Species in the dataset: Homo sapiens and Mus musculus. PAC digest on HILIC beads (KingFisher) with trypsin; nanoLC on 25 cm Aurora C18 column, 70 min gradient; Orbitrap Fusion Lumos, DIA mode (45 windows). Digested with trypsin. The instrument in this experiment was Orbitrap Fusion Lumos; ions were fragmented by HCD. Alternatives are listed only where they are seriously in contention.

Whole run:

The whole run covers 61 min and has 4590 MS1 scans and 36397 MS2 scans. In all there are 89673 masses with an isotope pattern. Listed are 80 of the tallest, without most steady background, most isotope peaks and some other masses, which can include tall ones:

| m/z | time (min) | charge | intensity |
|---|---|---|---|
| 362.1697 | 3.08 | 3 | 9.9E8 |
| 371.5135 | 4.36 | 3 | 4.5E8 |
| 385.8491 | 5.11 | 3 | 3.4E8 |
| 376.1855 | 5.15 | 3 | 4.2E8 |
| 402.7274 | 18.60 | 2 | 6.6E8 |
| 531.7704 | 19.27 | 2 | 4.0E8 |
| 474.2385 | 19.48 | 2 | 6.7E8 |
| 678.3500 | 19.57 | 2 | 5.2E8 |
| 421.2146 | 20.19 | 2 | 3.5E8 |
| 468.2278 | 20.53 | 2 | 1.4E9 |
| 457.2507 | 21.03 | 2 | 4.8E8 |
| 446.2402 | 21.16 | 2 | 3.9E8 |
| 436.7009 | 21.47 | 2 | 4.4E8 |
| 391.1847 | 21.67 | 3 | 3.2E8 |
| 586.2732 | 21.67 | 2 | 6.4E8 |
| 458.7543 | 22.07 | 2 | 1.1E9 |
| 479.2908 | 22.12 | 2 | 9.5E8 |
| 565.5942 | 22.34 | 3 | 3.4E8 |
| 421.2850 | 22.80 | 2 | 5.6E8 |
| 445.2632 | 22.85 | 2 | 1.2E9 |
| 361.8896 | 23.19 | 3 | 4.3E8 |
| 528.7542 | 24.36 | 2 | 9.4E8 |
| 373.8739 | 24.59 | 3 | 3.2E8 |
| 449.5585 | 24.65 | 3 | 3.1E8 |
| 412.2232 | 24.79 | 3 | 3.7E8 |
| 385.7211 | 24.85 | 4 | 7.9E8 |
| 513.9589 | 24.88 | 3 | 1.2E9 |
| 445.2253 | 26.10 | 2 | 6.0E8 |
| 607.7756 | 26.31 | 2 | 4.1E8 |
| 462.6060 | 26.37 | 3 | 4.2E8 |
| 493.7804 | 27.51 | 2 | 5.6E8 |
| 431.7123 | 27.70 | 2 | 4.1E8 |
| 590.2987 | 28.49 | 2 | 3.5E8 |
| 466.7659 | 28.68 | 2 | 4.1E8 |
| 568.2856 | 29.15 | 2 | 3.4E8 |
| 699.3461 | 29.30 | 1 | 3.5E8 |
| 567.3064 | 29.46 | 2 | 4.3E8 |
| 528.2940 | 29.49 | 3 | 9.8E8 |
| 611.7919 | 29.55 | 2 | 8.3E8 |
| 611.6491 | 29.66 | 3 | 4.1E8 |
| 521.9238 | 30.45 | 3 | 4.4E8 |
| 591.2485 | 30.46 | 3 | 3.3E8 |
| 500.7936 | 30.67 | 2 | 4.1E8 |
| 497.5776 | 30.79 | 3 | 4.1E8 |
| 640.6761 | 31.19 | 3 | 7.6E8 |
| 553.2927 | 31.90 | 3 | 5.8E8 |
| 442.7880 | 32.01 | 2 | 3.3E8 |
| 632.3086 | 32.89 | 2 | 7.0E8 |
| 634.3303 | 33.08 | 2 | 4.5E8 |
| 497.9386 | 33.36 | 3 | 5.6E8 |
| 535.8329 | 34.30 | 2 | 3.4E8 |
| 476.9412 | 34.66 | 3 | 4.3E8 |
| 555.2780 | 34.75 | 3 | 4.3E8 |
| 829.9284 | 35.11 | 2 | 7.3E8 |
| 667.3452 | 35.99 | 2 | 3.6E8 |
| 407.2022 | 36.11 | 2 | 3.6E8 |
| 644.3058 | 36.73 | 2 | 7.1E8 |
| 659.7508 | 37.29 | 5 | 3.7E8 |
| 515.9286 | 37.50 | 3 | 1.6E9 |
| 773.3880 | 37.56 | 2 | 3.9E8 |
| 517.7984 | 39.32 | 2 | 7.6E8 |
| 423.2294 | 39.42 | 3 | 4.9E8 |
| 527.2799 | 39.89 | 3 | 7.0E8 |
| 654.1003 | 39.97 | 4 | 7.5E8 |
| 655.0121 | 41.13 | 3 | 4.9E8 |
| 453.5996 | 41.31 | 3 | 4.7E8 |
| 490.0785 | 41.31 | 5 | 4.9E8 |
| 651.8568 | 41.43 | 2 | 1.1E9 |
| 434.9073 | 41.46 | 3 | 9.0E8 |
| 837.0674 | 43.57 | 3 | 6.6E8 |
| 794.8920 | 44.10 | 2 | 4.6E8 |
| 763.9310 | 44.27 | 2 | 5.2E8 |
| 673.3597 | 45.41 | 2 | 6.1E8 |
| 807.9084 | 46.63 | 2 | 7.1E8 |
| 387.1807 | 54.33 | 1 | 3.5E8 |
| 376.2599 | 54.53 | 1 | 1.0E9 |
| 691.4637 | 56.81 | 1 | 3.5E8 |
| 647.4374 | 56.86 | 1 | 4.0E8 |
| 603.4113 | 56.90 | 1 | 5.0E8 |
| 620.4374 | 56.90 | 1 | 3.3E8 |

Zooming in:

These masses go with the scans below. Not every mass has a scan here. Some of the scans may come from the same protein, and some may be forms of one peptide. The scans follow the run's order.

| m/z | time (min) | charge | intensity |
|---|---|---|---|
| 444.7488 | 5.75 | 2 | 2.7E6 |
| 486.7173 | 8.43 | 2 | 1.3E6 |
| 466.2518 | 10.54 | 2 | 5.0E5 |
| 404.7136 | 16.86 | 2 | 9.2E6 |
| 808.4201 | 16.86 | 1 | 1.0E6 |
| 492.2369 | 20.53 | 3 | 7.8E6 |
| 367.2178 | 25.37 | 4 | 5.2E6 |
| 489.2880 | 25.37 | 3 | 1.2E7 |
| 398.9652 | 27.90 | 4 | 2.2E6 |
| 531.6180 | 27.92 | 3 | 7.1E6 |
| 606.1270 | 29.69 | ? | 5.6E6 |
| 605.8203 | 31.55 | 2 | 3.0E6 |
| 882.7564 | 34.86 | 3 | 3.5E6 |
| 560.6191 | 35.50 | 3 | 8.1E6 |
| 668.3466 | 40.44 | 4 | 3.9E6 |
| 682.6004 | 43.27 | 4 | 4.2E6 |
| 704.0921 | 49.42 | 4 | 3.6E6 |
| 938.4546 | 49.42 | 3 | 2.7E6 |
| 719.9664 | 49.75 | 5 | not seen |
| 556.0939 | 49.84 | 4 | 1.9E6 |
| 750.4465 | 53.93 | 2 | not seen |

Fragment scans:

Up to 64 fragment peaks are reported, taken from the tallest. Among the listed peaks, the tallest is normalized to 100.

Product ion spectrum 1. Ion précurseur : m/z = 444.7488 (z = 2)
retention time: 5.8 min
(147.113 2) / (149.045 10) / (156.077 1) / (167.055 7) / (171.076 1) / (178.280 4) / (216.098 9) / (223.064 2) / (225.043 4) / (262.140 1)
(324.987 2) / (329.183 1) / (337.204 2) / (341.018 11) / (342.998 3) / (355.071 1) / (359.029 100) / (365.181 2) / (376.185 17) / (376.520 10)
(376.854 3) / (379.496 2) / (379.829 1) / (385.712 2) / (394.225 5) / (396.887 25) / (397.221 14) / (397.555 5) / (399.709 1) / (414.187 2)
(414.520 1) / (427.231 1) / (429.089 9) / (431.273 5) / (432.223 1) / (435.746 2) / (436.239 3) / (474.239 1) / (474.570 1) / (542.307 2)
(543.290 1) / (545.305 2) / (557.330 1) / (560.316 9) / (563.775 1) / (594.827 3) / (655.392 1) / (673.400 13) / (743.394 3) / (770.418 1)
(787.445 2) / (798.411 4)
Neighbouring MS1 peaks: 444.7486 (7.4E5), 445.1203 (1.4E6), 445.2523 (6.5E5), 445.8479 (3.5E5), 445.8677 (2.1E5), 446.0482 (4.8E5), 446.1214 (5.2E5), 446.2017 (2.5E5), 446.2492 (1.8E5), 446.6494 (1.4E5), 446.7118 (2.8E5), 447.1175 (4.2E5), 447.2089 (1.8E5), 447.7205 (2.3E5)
Shortlist: {"TNLEQRK": "95%"}
Ion assignments: 147.113 y1 | 216.098 b2 | 329.183 b3 | 337.204 y5++ | 385.712 y6-NH3++ | 394.225 y6++ | 431.273 y3 | 435.746 p-H2O++ | 436.239 p-NH3++ | 542.307 y4-H2O | 543.290 y4-NH3 | 560.316 y4 | 655.392 y5-H2O | 673.400 y5 | 770.418 y6-NH3 | 787.445 y6

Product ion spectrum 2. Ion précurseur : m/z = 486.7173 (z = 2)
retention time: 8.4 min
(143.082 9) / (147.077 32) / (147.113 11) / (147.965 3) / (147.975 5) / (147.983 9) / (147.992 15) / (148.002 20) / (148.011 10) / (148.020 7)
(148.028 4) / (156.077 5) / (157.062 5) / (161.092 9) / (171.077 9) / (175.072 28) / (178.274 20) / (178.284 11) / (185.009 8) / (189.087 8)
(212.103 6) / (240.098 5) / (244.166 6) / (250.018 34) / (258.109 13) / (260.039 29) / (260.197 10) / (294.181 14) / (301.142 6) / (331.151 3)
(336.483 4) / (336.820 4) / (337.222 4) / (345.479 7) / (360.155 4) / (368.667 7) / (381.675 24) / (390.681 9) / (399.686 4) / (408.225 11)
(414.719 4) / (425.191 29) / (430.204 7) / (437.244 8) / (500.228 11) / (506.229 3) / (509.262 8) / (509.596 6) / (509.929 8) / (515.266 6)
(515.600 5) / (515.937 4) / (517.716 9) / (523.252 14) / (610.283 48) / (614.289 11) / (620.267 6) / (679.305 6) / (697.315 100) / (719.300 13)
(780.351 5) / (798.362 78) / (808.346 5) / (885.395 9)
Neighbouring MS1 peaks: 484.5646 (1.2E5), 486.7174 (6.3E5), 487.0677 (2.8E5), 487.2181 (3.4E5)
Shortlist: {"SSTSSDNFK": "99%"}
Ion assignments: 147.077 a2 | 147.113 y1 | 157.062 b2-H2O | 161.092 internal ST-CO | 171.077 internal ST-H2O | 175.072 b2 | 189.087 internal ST | 258.109 b3-H2O | 294.181 y2 | 390.681 y7-H2O++ | 399.686 y7++ | 408.225 y3 | 506.229 y4-NH3 | 523.252 y4 | 610.283 y5 | 679.305 y6-H2O | 697.315 y6 | 780.351 y7-H2O | 798.362 y7 | 885.395 y8

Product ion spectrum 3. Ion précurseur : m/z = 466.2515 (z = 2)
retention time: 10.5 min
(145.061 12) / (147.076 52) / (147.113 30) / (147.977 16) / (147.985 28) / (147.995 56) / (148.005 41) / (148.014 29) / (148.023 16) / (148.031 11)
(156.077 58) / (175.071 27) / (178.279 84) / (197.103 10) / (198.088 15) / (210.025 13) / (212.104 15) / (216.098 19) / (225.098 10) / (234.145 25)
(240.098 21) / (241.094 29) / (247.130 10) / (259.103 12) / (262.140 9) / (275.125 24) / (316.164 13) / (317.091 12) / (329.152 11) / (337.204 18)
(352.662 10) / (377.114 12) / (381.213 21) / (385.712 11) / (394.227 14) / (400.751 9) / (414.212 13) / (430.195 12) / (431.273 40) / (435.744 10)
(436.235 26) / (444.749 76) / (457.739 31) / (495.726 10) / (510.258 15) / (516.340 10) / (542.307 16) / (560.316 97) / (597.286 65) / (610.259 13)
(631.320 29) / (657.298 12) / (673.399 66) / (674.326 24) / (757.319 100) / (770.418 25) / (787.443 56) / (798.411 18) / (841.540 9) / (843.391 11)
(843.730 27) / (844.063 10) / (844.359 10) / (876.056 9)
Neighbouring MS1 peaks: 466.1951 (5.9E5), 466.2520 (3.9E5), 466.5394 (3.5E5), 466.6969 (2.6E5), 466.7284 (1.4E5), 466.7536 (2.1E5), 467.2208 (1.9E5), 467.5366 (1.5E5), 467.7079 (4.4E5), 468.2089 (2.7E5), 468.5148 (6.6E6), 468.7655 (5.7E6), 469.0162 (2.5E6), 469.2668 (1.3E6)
Against scan 1, the neutral mass is about 43.01 Da heavier. The peaks in common include scan 1's y1, y3, y4, y5, y5++, y6 and y6++. Moved by the same mass: scan 1's b2 to 259.103.
Shortlist: {"(carb)-TNLEQRK": "85%"}
Ion assignments: 145.061 b1 | 147.113 y1 | 241.094 b2-H2O | 259.103 b2 | 337.204 y5++ | 385.712 y6-NH3++ | 394.227 y6++ | 414.212 internal EQR | 431.273 y3 | 457.739 p-NH3++ | 542.307 y4-H2O | 560.316 y4 | 673.399 y5 | 770.418 y6-NH3 | 787.443 y6

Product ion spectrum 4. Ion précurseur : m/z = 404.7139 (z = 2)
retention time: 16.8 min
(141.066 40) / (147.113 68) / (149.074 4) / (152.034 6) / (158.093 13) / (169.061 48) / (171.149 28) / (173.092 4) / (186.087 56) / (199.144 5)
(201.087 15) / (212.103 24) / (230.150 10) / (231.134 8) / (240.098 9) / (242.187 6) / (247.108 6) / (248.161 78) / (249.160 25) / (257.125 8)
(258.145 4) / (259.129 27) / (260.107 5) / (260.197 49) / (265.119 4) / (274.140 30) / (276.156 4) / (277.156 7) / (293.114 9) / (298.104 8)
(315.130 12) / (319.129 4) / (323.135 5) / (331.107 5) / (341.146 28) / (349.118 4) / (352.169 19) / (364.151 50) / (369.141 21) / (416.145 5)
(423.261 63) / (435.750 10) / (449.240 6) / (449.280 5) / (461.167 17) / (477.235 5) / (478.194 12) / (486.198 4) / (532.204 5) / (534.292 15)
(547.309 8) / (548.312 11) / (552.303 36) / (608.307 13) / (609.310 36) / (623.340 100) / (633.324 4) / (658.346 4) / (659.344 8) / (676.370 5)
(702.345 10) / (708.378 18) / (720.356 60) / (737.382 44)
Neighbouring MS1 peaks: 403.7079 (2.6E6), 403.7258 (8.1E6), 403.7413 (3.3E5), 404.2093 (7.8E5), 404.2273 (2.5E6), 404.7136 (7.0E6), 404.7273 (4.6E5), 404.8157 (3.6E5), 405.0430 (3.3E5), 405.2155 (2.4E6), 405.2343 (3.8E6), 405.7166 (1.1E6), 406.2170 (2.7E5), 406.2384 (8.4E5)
Shortlist: {"ANAEYIK": "99%"}
Ion assignments: 147.113 y1 | 158.093 a2 | 169.061 b2-NH3 | 173.092 internal AE-CO | 186.087 b2 | 201.087 internal AE | 240.098 b3-NH3 | 242.187 y2-H2O | 249.160 internal YI-CO | 257.125 b3 | 260.197 y2 | 265.119 internal EY-CO | 277.156 internal YI | 293.114 internal EY | 315.130 internal NAE | 364.151 internal AEY | 369.141 b4-NH3 | 423.261 y3 | 477.235 internal AEYI | 478.194 internal NAEY | 532.204 b5-NH3 | 534.292 y4-H2O | 552.303 y4 | 623.340 y5 | 720.356 y6-NH3 | 737.382 y6

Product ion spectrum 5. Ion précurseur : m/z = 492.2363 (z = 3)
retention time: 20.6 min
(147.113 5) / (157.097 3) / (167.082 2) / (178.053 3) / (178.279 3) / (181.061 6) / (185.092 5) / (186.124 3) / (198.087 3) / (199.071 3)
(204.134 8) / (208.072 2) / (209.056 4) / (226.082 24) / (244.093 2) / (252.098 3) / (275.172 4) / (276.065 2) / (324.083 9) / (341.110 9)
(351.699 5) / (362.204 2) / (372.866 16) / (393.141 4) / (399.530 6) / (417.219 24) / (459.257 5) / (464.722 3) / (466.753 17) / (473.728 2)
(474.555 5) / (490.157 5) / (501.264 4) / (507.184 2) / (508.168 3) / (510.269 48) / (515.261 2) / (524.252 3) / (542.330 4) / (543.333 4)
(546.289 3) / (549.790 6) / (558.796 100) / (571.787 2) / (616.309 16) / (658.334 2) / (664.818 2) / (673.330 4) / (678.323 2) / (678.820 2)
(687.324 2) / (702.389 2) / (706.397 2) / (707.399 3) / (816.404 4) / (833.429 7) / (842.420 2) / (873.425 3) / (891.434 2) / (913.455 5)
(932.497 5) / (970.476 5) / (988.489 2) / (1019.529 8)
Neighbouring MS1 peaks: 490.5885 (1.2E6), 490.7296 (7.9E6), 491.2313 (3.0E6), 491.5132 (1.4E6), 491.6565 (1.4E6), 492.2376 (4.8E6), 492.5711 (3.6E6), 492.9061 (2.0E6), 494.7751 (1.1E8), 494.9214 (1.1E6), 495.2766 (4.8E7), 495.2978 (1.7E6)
Shortlist: {"ENDPSVMRSPSAGK": "99%"}
Ion assignments: 147.113 y1 | 157.097 internal PS-CO | 167.082 internal PS-H2O | 185.092 internal PS | 186.124 y2-H2O | 204.134 y2 | 226.082 b2-H2O | 244.093 b2 | 275.172 y3 | 341.110 b3-H2O | 351.699 y7++ | 362.204 y4 | 372.866 y11+++ | 417.219 y8++ | 459.257 y5 | 466.753 y9++ | 501.264 y10-H2O++ | 510.269 y10++ | 546.289 y6 | 549.790 y11-H2O++ | 558.796 y11++ | 616.309 y12++ | 658.334 internal PSVMRS | 664.818 y13-NH3++ | 673.330 y13++ | 702.389 y7 | 816.404 y8-NH3 | 833.429 y8 | 932.497 y9 | 1019.529 y10

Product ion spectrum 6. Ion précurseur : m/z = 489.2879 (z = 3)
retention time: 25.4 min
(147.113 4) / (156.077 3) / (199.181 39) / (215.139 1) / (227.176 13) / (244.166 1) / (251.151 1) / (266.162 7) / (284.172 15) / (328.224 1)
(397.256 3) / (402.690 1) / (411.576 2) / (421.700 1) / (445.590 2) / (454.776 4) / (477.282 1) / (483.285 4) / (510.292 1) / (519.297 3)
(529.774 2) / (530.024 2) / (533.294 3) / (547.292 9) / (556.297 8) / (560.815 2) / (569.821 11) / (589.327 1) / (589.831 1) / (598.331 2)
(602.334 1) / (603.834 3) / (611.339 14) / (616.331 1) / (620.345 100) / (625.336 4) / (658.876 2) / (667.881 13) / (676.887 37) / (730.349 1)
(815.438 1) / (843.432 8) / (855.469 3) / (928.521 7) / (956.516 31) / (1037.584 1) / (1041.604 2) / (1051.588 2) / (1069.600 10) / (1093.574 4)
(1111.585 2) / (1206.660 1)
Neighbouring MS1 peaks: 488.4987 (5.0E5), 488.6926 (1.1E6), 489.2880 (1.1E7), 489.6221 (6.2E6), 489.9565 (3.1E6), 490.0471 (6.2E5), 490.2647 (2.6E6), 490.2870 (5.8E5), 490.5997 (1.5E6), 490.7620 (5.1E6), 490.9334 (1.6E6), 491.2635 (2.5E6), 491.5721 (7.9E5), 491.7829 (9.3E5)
Shortlist: {"ILTTEGRNALIHK": "99%"}
Ion assignments: 147.113 y1 | 199.181 a2 | 215.139 internal LT | 227.176 b2 | 251.151 internal IH | 266.162 y2-H2O | 284.172 y2 | 328.224 b3 | 397.256 y3 | 454.776 y8++ | 483.285 p-H2O+++ | 510.292 y9-H2O++ | 519.297 y9++ | 560.815 y10-H2O++ | 569.821 y10++ | 611.339 y11-H2O++ | 620.345 y11++ | 667.881 y12-H2O++ | 676.887 y12++ | 928.521 a9 | 956.516 b9 | 1037.584 y9 | 1041.604 a10 | 1051.588 b10-H2O | 1069.600 b10

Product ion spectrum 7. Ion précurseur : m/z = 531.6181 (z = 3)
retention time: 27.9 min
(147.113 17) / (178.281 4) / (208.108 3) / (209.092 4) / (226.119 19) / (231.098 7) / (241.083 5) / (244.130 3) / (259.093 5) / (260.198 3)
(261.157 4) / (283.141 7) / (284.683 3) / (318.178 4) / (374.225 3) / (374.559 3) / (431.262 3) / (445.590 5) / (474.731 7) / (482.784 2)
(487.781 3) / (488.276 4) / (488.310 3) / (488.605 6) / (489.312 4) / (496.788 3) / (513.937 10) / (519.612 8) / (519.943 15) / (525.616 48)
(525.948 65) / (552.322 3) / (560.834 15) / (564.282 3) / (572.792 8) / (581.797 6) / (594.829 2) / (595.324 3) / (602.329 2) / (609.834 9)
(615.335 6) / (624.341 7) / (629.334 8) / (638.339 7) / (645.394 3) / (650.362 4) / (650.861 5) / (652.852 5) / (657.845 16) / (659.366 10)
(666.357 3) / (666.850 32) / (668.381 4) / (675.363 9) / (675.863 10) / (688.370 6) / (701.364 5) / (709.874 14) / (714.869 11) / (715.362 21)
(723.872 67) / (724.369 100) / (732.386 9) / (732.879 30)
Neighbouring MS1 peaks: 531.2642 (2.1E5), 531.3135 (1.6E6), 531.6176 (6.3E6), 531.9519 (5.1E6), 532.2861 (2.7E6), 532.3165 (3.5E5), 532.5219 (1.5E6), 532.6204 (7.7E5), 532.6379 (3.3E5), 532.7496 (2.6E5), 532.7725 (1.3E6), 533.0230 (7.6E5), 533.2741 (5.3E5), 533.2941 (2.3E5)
Shortlist: {"EEVDRYRITIGNK": "99%"}
Ion assignments: 147.113 y1 | 231.098 a2 | 241.083 b2-H2O | 244.130 y2-NH3 | 259.093 b2 | 261.157 y2 | 318.178 y3 | 431.262 y4 | 445.590 y11+++ | 474.731 b7++ | 482.784 y8++ | 488.605 y12+++ | 525.616 p-H2O+++ | 525.948 p-NH3+++ | 552.322 y9-NH3++ | 560.834 y9++ | 572.792 b9-H2O++ | 581.797 b9++ | 609.834 y10-NH3++ | 629.334 b10-H2O++ | 638.339 b10++ | 645.394 y6 | 657.845 b11-H2O++ | 659.366 y11-NH3++ | 666.850 b11++ | 714.869 b12-H2O++ | 715.362 b12-NH3++ | 723.872 b12++ | 724.369 b12++ isotope

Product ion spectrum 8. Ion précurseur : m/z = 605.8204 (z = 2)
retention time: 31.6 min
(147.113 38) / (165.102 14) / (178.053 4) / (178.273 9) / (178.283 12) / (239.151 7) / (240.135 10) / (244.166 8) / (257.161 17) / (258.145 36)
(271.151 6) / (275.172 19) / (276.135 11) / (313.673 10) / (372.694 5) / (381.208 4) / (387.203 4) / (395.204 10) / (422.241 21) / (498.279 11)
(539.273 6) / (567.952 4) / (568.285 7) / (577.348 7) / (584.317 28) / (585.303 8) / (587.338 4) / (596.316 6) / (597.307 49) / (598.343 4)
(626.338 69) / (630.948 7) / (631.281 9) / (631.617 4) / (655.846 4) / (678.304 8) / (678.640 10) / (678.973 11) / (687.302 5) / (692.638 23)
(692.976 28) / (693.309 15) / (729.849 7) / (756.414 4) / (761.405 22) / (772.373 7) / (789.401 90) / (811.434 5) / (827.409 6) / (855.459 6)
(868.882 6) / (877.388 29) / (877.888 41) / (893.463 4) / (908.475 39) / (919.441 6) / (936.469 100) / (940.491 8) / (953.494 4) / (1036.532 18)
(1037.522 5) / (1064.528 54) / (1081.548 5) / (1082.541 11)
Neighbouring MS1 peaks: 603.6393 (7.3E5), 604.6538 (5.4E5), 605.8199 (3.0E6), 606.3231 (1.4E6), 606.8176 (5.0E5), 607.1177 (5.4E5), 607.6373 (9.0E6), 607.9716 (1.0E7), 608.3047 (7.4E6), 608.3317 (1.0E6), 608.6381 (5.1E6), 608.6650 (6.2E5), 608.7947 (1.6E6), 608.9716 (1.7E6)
Shortlist: {"(carb)-ARLNQYFQK": "70%"}
Ion assignments: 147.113 y1 | 257.161 y2-H2O | 258.145 y2-NH3 | 271.151 b2 | 275.172 y2 | 276.135 internal FQ | 313.673 b5++ | 395.204 b6++ | 422.241 y3 | 498.279 b4 | 585.303 y4 | 597.307 p-NH3++ | 598.343 a5 | 626.338 b5 | 761.405 a6 | 772.373 b6-NH3 | 789.401 b6 | 827.409 y6 | 908.475 a7 | 919.441 b7-NH3 | 936.469 b7 | 940.491 y7 | 1036.532 a8 | 1064.528 b8

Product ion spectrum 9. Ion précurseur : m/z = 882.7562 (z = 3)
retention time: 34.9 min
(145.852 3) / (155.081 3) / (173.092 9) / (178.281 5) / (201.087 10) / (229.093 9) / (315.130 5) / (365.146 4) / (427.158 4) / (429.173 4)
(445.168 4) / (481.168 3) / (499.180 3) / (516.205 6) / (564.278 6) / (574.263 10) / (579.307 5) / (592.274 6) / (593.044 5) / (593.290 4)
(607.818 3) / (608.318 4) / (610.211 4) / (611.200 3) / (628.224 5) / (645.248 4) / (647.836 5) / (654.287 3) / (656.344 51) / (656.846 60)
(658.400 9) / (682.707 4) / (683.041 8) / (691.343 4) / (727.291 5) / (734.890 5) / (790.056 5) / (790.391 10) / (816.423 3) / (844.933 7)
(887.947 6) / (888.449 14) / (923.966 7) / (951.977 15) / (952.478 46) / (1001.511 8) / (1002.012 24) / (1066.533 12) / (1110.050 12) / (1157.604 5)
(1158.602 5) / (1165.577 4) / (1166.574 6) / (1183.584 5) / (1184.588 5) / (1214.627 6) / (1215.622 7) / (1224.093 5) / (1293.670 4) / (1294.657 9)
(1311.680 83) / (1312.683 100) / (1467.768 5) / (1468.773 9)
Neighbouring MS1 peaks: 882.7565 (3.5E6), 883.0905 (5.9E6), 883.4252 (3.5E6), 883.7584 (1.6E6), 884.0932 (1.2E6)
Shortlist: {"AENNSEVGASGYGVPGPTWDRGANLK": "90%"}
Ion assignments: 173.092 a2 | 201.087 b2 | 315.130 b3 | 365.146 internal SGYG | 429.173 b4 | 445.168 internal ENNS | 499.180 b5-NH3 | 516.205 b5 | 579.307 y10++ | 607.818 y11++ | 608.318 y11++ isotope | 628.224 b6-NH3 | 645.248 b6 | 647.836 y12-NH3++ | 654.287 internal PGPTWD | 656.344 y12++ | 656.846 y12++ isotope | 658.400 y6 | 727.291 b7-NH3 | 887.947 y17++ | 951.977 y19++ | 1001.511 y20++ | 1157.604 y10 | 1158.602 y10 isotope | 1166.574 y23++ | 1214.627 y11 | 1215.622 y11 isotope | 1293.670 y12-H2O | 1294.657 y12-NH3 | 1311.680 y12 | 1312.683 y12 isotope | 1467.768 y14 | 1468.773 y14 isotope

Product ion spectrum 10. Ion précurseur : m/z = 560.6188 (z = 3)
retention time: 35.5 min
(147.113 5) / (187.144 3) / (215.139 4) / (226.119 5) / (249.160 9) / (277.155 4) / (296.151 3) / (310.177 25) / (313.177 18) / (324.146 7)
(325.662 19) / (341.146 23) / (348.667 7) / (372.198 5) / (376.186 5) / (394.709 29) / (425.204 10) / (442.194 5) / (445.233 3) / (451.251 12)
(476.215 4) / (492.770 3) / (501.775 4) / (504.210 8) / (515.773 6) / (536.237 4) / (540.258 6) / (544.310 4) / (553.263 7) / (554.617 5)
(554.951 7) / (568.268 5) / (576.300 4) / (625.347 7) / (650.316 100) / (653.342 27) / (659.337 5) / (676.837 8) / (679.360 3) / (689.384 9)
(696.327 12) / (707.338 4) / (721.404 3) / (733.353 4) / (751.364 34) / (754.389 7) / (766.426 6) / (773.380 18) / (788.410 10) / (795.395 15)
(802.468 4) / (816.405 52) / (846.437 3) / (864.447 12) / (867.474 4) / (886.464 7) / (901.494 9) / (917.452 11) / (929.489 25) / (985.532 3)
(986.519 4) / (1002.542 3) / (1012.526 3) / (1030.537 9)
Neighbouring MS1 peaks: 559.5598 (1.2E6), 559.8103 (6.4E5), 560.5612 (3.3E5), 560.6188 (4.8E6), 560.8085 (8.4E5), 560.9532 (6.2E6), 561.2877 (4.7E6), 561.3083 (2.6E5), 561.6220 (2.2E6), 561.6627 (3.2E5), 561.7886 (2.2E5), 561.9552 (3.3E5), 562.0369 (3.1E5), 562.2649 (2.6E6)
Shortlist: {"GYRYLYLTPQDYK": "99%"}
Ion assignments: 147.113 y1 | 187.144 internal LT-CO | 215.139 internal LT | 226.119 internal PQ | 249.160 internal YL-CO | 277.155 internal YL | 310.177 y2 | 325.662 y5++ | 341.146 internal PQD | 376.186 y6++ | 425.204 y3 | 442.194 internal TPQD | 504.210 internal PQDY | 515.773 b8++ | 536.237 y4-NH3 | 540.258 b4 | 553.263 y4 | 554.617 p-H2O+++ | 554.951 p-H2O+++ isotope | 625.347 a5 | 650.316 y5 | 653.342 b5 | 676.837 b11-H2O++ | 733.353 y6-H2O | 751.364 y6 | 788.410 a6 | 816.405 b6 | 846.437 y7-H2O | 864.447 y7 | 901.494 a7 | 929.489 b7 | 1002.542 a8 | 1012.526 b8-H2O | 1030.537 b8

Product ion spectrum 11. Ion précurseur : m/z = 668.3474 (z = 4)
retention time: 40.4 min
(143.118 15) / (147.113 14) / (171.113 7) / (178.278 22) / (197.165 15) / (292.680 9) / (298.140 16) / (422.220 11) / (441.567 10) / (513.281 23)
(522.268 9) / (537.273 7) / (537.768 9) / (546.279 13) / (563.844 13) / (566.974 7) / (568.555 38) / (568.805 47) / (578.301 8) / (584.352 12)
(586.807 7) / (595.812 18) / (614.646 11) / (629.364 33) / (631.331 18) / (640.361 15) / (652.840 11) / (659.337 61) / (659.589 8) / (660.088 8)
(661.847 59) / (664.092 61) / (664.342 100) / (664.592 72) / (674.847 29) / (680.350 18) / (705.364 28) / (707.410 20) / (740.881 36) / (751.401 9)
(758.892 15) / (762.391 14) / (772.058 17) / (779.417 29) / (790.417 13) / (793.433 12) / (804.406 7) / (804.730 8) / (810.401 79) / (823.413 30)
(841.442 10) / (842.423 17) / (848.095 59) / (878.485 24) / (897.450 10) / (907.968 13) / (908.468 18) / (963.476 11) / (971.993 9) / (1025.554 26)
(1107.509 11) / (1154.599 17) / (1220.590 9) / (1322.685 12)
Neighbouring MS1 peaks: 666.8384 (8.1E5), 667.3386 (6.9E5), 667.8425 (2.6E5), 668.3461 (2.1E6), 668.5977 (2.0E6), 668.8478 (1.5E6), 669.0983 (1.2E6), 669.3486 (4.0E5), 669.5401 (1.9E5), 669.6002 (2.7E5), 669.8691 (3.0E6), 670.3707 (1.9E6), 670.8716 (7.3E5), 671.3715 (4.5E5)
Shortlist: {"KIDSQRDFTVASPAEFVTRFGGNK": "99%"}
Ion assignments: 143.118 internal VA-CO | 147.113 y1 | 171.113 internal VA | 298.140 internal PAE | 422.220 b7++ | 441.567 y12+++ | 513.281 y9++ | 522.268 y5 | 537.273 b9-H2O++ | 537.768 b9-NH3++ | 546.279 b9++ | 586.807 b10-H2O++ | 595.812 b10++ | 631.331 b11++ | 652.840 y12-H2O++ | 661.847 y12++ | 664.092 p-NH3++++ | 664.342 p-NH3++++ isotope | 664.592 p-NH3++++ 2nd isotope | 674.847 b12++ | 705.364 y13++ | 740.881 y14++ | 758.892 b14++ | 762.391 y7-NH3 | 772.058 y21+++ | 779.417 y7 | 790.417 y15++ | 810.401 y22+++ | 823.413 b15++ | 848.095 y23+++ | 878.485 y8 | 963.476 y18-NH3++ | 971.993 y18++ | 1025.554 y9 | 1154.599 y10 | 1322.685 y12

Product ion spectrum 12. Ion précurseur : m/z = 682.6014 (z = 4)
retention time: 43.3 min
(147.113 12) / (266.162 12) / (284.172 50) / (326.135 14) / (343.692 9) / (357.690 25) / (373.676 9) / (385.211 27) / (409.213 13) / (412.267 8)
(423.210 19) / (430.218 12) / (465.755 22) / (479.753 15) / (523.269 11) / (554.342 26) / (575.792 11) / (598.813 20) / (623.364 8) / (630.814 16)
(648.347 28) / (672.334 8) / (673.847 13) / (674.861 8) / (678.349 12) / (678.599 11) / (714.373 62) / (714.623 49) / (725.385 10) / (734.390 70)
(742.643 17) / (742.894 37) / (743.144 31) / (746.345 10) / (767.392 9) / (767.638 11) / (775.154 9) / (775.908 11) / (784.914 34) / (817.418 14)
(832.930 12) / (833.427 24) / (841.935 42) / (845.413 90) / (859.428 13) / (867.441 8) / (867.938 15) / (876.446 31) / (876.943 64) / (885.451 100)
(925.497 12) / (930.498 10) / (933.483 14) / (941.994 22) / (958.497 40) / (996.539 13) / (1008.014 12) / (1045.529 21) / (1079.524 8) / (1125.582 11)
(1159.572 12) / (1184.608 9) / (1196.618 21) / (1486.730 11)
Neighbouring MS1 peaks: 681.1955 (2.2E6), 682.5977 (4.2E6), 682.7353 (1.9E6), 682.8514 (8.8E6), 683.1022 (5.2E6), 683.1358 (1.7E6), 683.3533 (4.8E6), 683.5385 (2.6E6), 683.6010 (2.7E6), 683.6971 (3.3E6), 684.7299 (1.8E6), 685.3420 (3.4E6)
Shortlist: {"VQRAVC(cam)MLSNTTAVAEAWARLDHK": "99%"}
Ion assignments: 147.113 y1 | 266.162 y2-H2O | 284.172 y2 | 357.690 b6++ | 423.210 b7++ | 479.753 b8++ | 523.269 b9++ | 554.342 b5 | 598.813 y10++ | 630.814 b11++ | 648.347 y11++ | 672.334 b12-H2O++ | 674.861 y12-H2O++ | 678.349 p-NH3++++ | 678.599 p-NH3++++ isotope | 714.373 b6 | 725.385 y13-H2O++ | 734.390 y13++ | 775.908 y14-H2O++ | 784.914 y14++ | 817.418 a7 | 832.930 y15-H2O++ | 833.427 y15-NH3++ | 841.935 y15++ | 845.413 b7 | 876.446 y16-H2O++ | 876.943 y16-NH3++ | 885.451 y16++ | 925.497 y7 | 930.498 a8 | 933.483 y17-NH3++ | 941.994 y17++ | 958.497 b8 | 996.539 y8 | 1045.529 b9 | 1125.582 y9 | 1159.572 b10 | 1196.618 y10

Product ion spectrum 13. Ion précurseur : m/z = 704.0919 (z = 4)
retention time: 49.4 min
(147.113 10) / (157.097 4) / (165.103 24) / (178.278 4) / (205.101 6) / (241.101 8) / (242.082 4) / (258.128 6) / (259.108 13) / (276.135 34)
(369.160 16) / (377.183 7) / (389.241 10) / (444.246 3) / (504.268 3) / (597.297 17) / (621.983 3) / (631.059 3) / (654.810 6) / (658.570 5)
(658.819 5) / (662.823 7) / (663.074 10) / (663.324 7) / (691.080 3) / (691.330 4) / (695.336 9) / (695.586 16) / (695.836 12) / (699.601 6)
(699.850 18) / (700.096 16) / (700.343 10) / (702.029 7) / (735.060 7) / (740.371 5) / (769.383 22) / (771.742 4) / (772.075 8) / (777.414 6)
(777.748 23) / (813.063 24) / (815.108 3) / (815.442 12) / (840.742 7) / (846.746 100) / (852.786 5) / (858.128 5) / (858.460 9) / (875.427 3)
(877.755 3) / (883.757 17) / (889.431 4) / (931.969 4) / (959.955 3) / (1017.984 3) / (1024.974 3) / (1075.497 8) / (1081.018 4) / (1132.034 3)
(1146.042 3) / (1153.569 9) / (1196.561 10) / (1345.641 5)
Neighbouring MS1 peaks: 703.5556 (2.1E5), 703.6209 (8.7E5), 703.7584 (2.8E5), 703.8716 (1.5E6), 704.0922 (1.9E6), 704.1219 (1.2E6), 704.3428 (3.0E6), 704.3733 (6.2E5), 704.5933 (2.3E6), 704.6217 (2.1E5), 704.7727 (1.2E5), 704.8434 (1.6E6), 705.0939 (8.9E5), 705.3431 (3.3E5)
Shortlist: {"FQTMSDQIIGRIDDMSSRIDDLEK": "99%"}
Ion assignments: 147.113 y1 | 258.128 b2-H2O | 259.108 b2-NH3 | 276.135 b2 | 377.183 b3 | 389.241 y3 | 504.268 y4 | 597.297 y10++ | 654.810 y11++ | 702.029 y18+++ | 740.371 y19+++ | 769.383 y20+++ | 813.063 y21+++ | 846.746 b22+++ | 875.427 y15++ | 889.431 y23+++ | 931.969 y16++ | 1153.569 y20++

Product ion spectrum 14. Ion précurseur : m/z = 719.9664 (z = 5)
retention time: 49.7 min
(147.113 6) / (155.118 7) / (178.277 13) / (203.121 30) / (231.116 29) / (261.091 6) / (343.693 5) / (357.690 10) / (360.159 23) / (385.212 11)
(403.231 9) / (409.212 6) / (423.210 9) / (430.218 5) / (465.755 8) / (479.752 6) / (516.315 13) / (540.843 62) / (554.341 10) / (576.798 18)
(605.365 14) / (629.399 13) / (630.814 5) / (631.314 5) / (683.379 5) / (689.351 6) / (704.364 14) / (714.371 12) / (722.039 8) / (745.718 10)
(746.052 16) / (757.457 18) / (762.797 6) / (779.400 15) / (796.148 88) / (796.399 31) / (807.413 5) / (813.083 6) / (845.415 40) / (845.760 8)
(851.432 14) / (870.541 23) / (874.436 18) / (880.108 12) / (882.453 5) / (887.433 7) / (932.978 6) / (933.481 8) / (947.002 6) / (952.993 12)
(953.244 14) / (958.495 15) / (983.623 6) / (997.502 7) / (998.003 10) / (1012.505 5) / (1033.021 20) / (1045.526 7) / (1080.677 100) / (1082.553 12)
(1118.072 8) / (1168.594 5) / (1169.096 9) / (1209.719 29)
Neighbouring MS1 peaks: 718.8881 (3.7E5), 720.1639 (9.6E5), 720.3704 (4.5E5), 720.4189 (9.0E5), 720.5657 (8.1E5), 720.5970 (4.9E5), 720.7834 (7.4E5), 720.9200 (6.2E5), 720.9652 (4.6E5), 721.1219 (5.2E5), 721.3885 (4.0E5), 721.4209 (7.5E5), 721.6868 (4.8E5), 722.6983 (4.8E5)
Compared with scan 12, the neutral mass is about 868.42 Da heavier. Shared peaks include scan 12's b6++, b7, b7++, b8, b8++, b9, b11++ and y1. Moved by the same mass, divided by the ion's charge: that scan's y10++ to 1033.021 (y17++ here), y11++ to 1082.553 (y18++ here), y13++ to 1168.594 (y20++ here).
Shortlist: {"VQRAVC(cam)MLSNTTAVAEAWARLDHKFDLMYAK": "99%"}
Ion assignments: 147.113 y1 | 357.690 b6++ | 423.210 b7++ | 479.752 b8++ | 554.341 b5 | 576.798 y9++ | 630.814 b11++ | 631.314 b11++ isotope | 714.371 b6 | 722.039 y18+++ | 745.718 y19+++ | 746.052 y19+++ isotope | 779.400 y20+++ | 813.083 y21+++ | 845.415 b7 | 880.108 y23+++ | 887.433 y7 | 932.978 y15++ | 933.481 y15++ isotope | 958.495 b8 | 997.502 y16++ | 998.003 y16++ isotope | 1033.021 y17++ | 1045.526 b9 | 1082.553 y18++ | 1118.072 y19++ | 1168.594 y20++ | 1169.096 y20++ isotope
Likely also present: VMEPILQILQQK [z=2] - 231.116 b2 | 360.159 b3 | 403.231 y3 | 516.315 y4 | 629.399 y5 | 683.379 b6 | 757.457 y6 | 870.541 y7 | 983.623 y8 | 1080.677 y9 | 1209.719 y10

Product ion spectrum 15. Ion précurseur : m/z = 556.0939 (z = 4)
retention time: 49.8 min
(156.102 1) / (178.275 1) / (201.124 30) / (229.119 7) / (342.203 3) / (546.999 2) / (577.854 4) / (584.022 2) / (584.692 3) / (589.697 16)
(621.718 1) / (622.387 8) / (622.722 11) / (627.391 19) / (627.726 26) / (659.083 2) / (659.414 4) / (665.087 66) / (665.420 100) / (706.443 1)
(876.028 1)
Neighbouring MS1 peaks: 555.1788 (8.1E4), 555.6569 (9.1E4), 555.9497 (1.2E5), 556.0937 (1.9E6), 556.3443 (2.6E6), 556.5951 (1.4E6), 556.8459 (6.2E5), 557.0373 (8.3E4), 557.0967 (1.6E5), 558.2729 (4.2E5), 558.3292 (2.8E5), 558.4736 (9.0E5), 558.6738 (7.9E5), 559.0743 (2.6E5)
Shortlist: {"DIILPFRVIPLVREVGRTK": "60%"}
Ion assignments: 201.124 a2 | 229.119 b2 | 342.203 b3 | 577.854 y10++ | 589.697 y15+++ | 627.391 y16+++ | 627.726 y16+++ isotope | 665.087 y17+++ | 665.420 y17+++ isotope

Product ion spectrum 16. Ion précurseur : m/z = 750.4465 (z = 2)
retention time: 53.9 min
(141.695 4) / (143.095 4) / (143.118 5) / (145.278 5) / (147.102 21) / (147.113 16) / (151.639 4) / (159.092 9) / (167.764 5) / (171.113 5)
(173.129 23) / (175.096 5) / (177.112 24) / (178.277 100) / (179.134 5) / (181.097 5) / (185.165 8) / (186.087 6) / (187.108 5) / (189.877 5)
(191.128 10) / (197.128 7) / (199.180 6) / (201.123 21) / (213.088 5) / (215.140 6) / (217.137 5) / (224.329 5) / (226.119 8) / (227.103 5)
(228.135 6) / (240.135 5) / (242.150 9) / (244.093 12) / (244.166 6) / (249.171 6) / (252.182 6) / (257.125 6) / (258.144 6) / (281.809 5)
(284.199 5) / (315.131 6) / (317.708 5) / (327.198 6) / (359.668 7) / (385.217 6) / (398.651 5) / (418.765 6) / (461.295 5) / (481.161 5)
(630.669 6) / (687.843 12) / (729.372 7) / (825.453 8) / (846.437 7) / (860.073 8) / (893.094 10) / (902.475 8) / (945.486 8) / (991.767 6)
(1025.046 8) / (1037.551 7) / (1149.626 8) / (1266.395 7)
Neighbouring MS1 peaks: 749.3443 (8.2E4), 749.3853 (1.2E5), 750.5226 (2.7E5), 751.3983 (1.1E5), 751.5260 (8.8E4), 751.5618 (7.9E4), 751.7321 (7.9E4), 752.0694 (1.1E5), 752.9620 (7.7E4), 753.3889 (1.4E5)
Shortlist: unknown

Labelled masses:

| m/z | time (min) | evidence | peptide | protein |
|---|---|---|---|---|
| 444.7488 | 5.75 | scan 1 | TNLEQRK | DHX9 |
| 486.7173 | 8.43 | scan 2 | SSTSSDNFK | NHSL1 |
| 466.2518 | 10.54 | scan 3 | (carb)-TNLEQRK | DHX9 |
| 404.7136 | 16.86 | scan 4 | ANAEYIK | ACACA (or a close relative) |
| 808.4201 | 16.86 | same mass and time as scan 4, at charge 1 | ANAEYIK | ACACA (or a close relative) |
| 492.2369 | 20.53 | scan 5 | ENDPSVMRSPSAGK | ACACA |
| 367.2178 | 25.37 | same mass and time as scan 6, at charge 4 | ILTTEGRNALIHK | DHX9 |
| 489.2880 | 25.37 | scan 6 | ILTTEGRNALIHK | DHX9 |
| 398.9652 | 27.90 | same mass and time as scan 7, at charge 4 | EEVDRYRITIGNK | ACACA |
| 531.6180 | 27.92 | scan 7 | EEVDRYRITIGNK | ACACA |
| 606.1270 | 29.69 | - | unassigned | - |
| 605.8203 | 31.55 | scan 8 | (carb)-ARLNQYFQK (uncertain) | DHX9, if the peptide is right |
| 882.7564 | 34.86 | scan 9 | AENNSEVGASGYGVPGPTWDRGANLK | DHX9 |
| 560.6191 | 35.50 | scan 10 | GYRYLYLTPQDYK | ACACA |
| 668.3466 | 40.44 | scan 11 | KIDSQRDFTVASPAEFVTRFGGNK | ACACA |
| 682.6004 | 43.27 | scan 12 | VQRAVC(cam)MLSNTTAVAEAWARLDHK | TUBA1C |
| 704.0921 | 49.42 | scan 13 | FQTMSDQIIGRIDDMSSRIDDLEK | HSBP1 |
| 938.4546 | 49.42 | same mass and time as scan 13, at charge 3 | FQTMSDQIIGRIDDMSSRIDDLEK | HSBP1 |
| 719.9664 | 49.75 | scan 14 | VQRAVC(cam)MLSNTTAVAEAWARLDHKFDLMYAK | TUBA1C |
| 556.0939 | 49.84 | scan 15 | DIILPFRVIPLVREVGRTK (uncertain) | AP2M1, if the peptide is right |
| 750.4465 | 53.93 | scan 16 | unassigned | - |

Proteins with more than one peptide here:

- Scans 1, 3, 6 and 9: 3 peptides of ATP-dependent RNA helicase A (DHX9, Q08211). These scans cover residues 121-146, 756-762 and 1012-1024 of its 1270 residues. Scan 8 may belong here too.
- Scans 4, 5, 7, 10 and 11: 5 peptides of Acetyl-CoA carboxylase 1 (ACACA, Q13085). These scans cover residues 93-116, 164-170, 729-741, 748-761 and 1747-1759 of its 2346 residues. 1 of the peptides could also come from a close relative.
- Scans 12 and 14: 2 peptides of Tubulin alpha-1C chain (TUBA1C, Q9BQE3). These scans cover residues 371-401 of its 449 residues.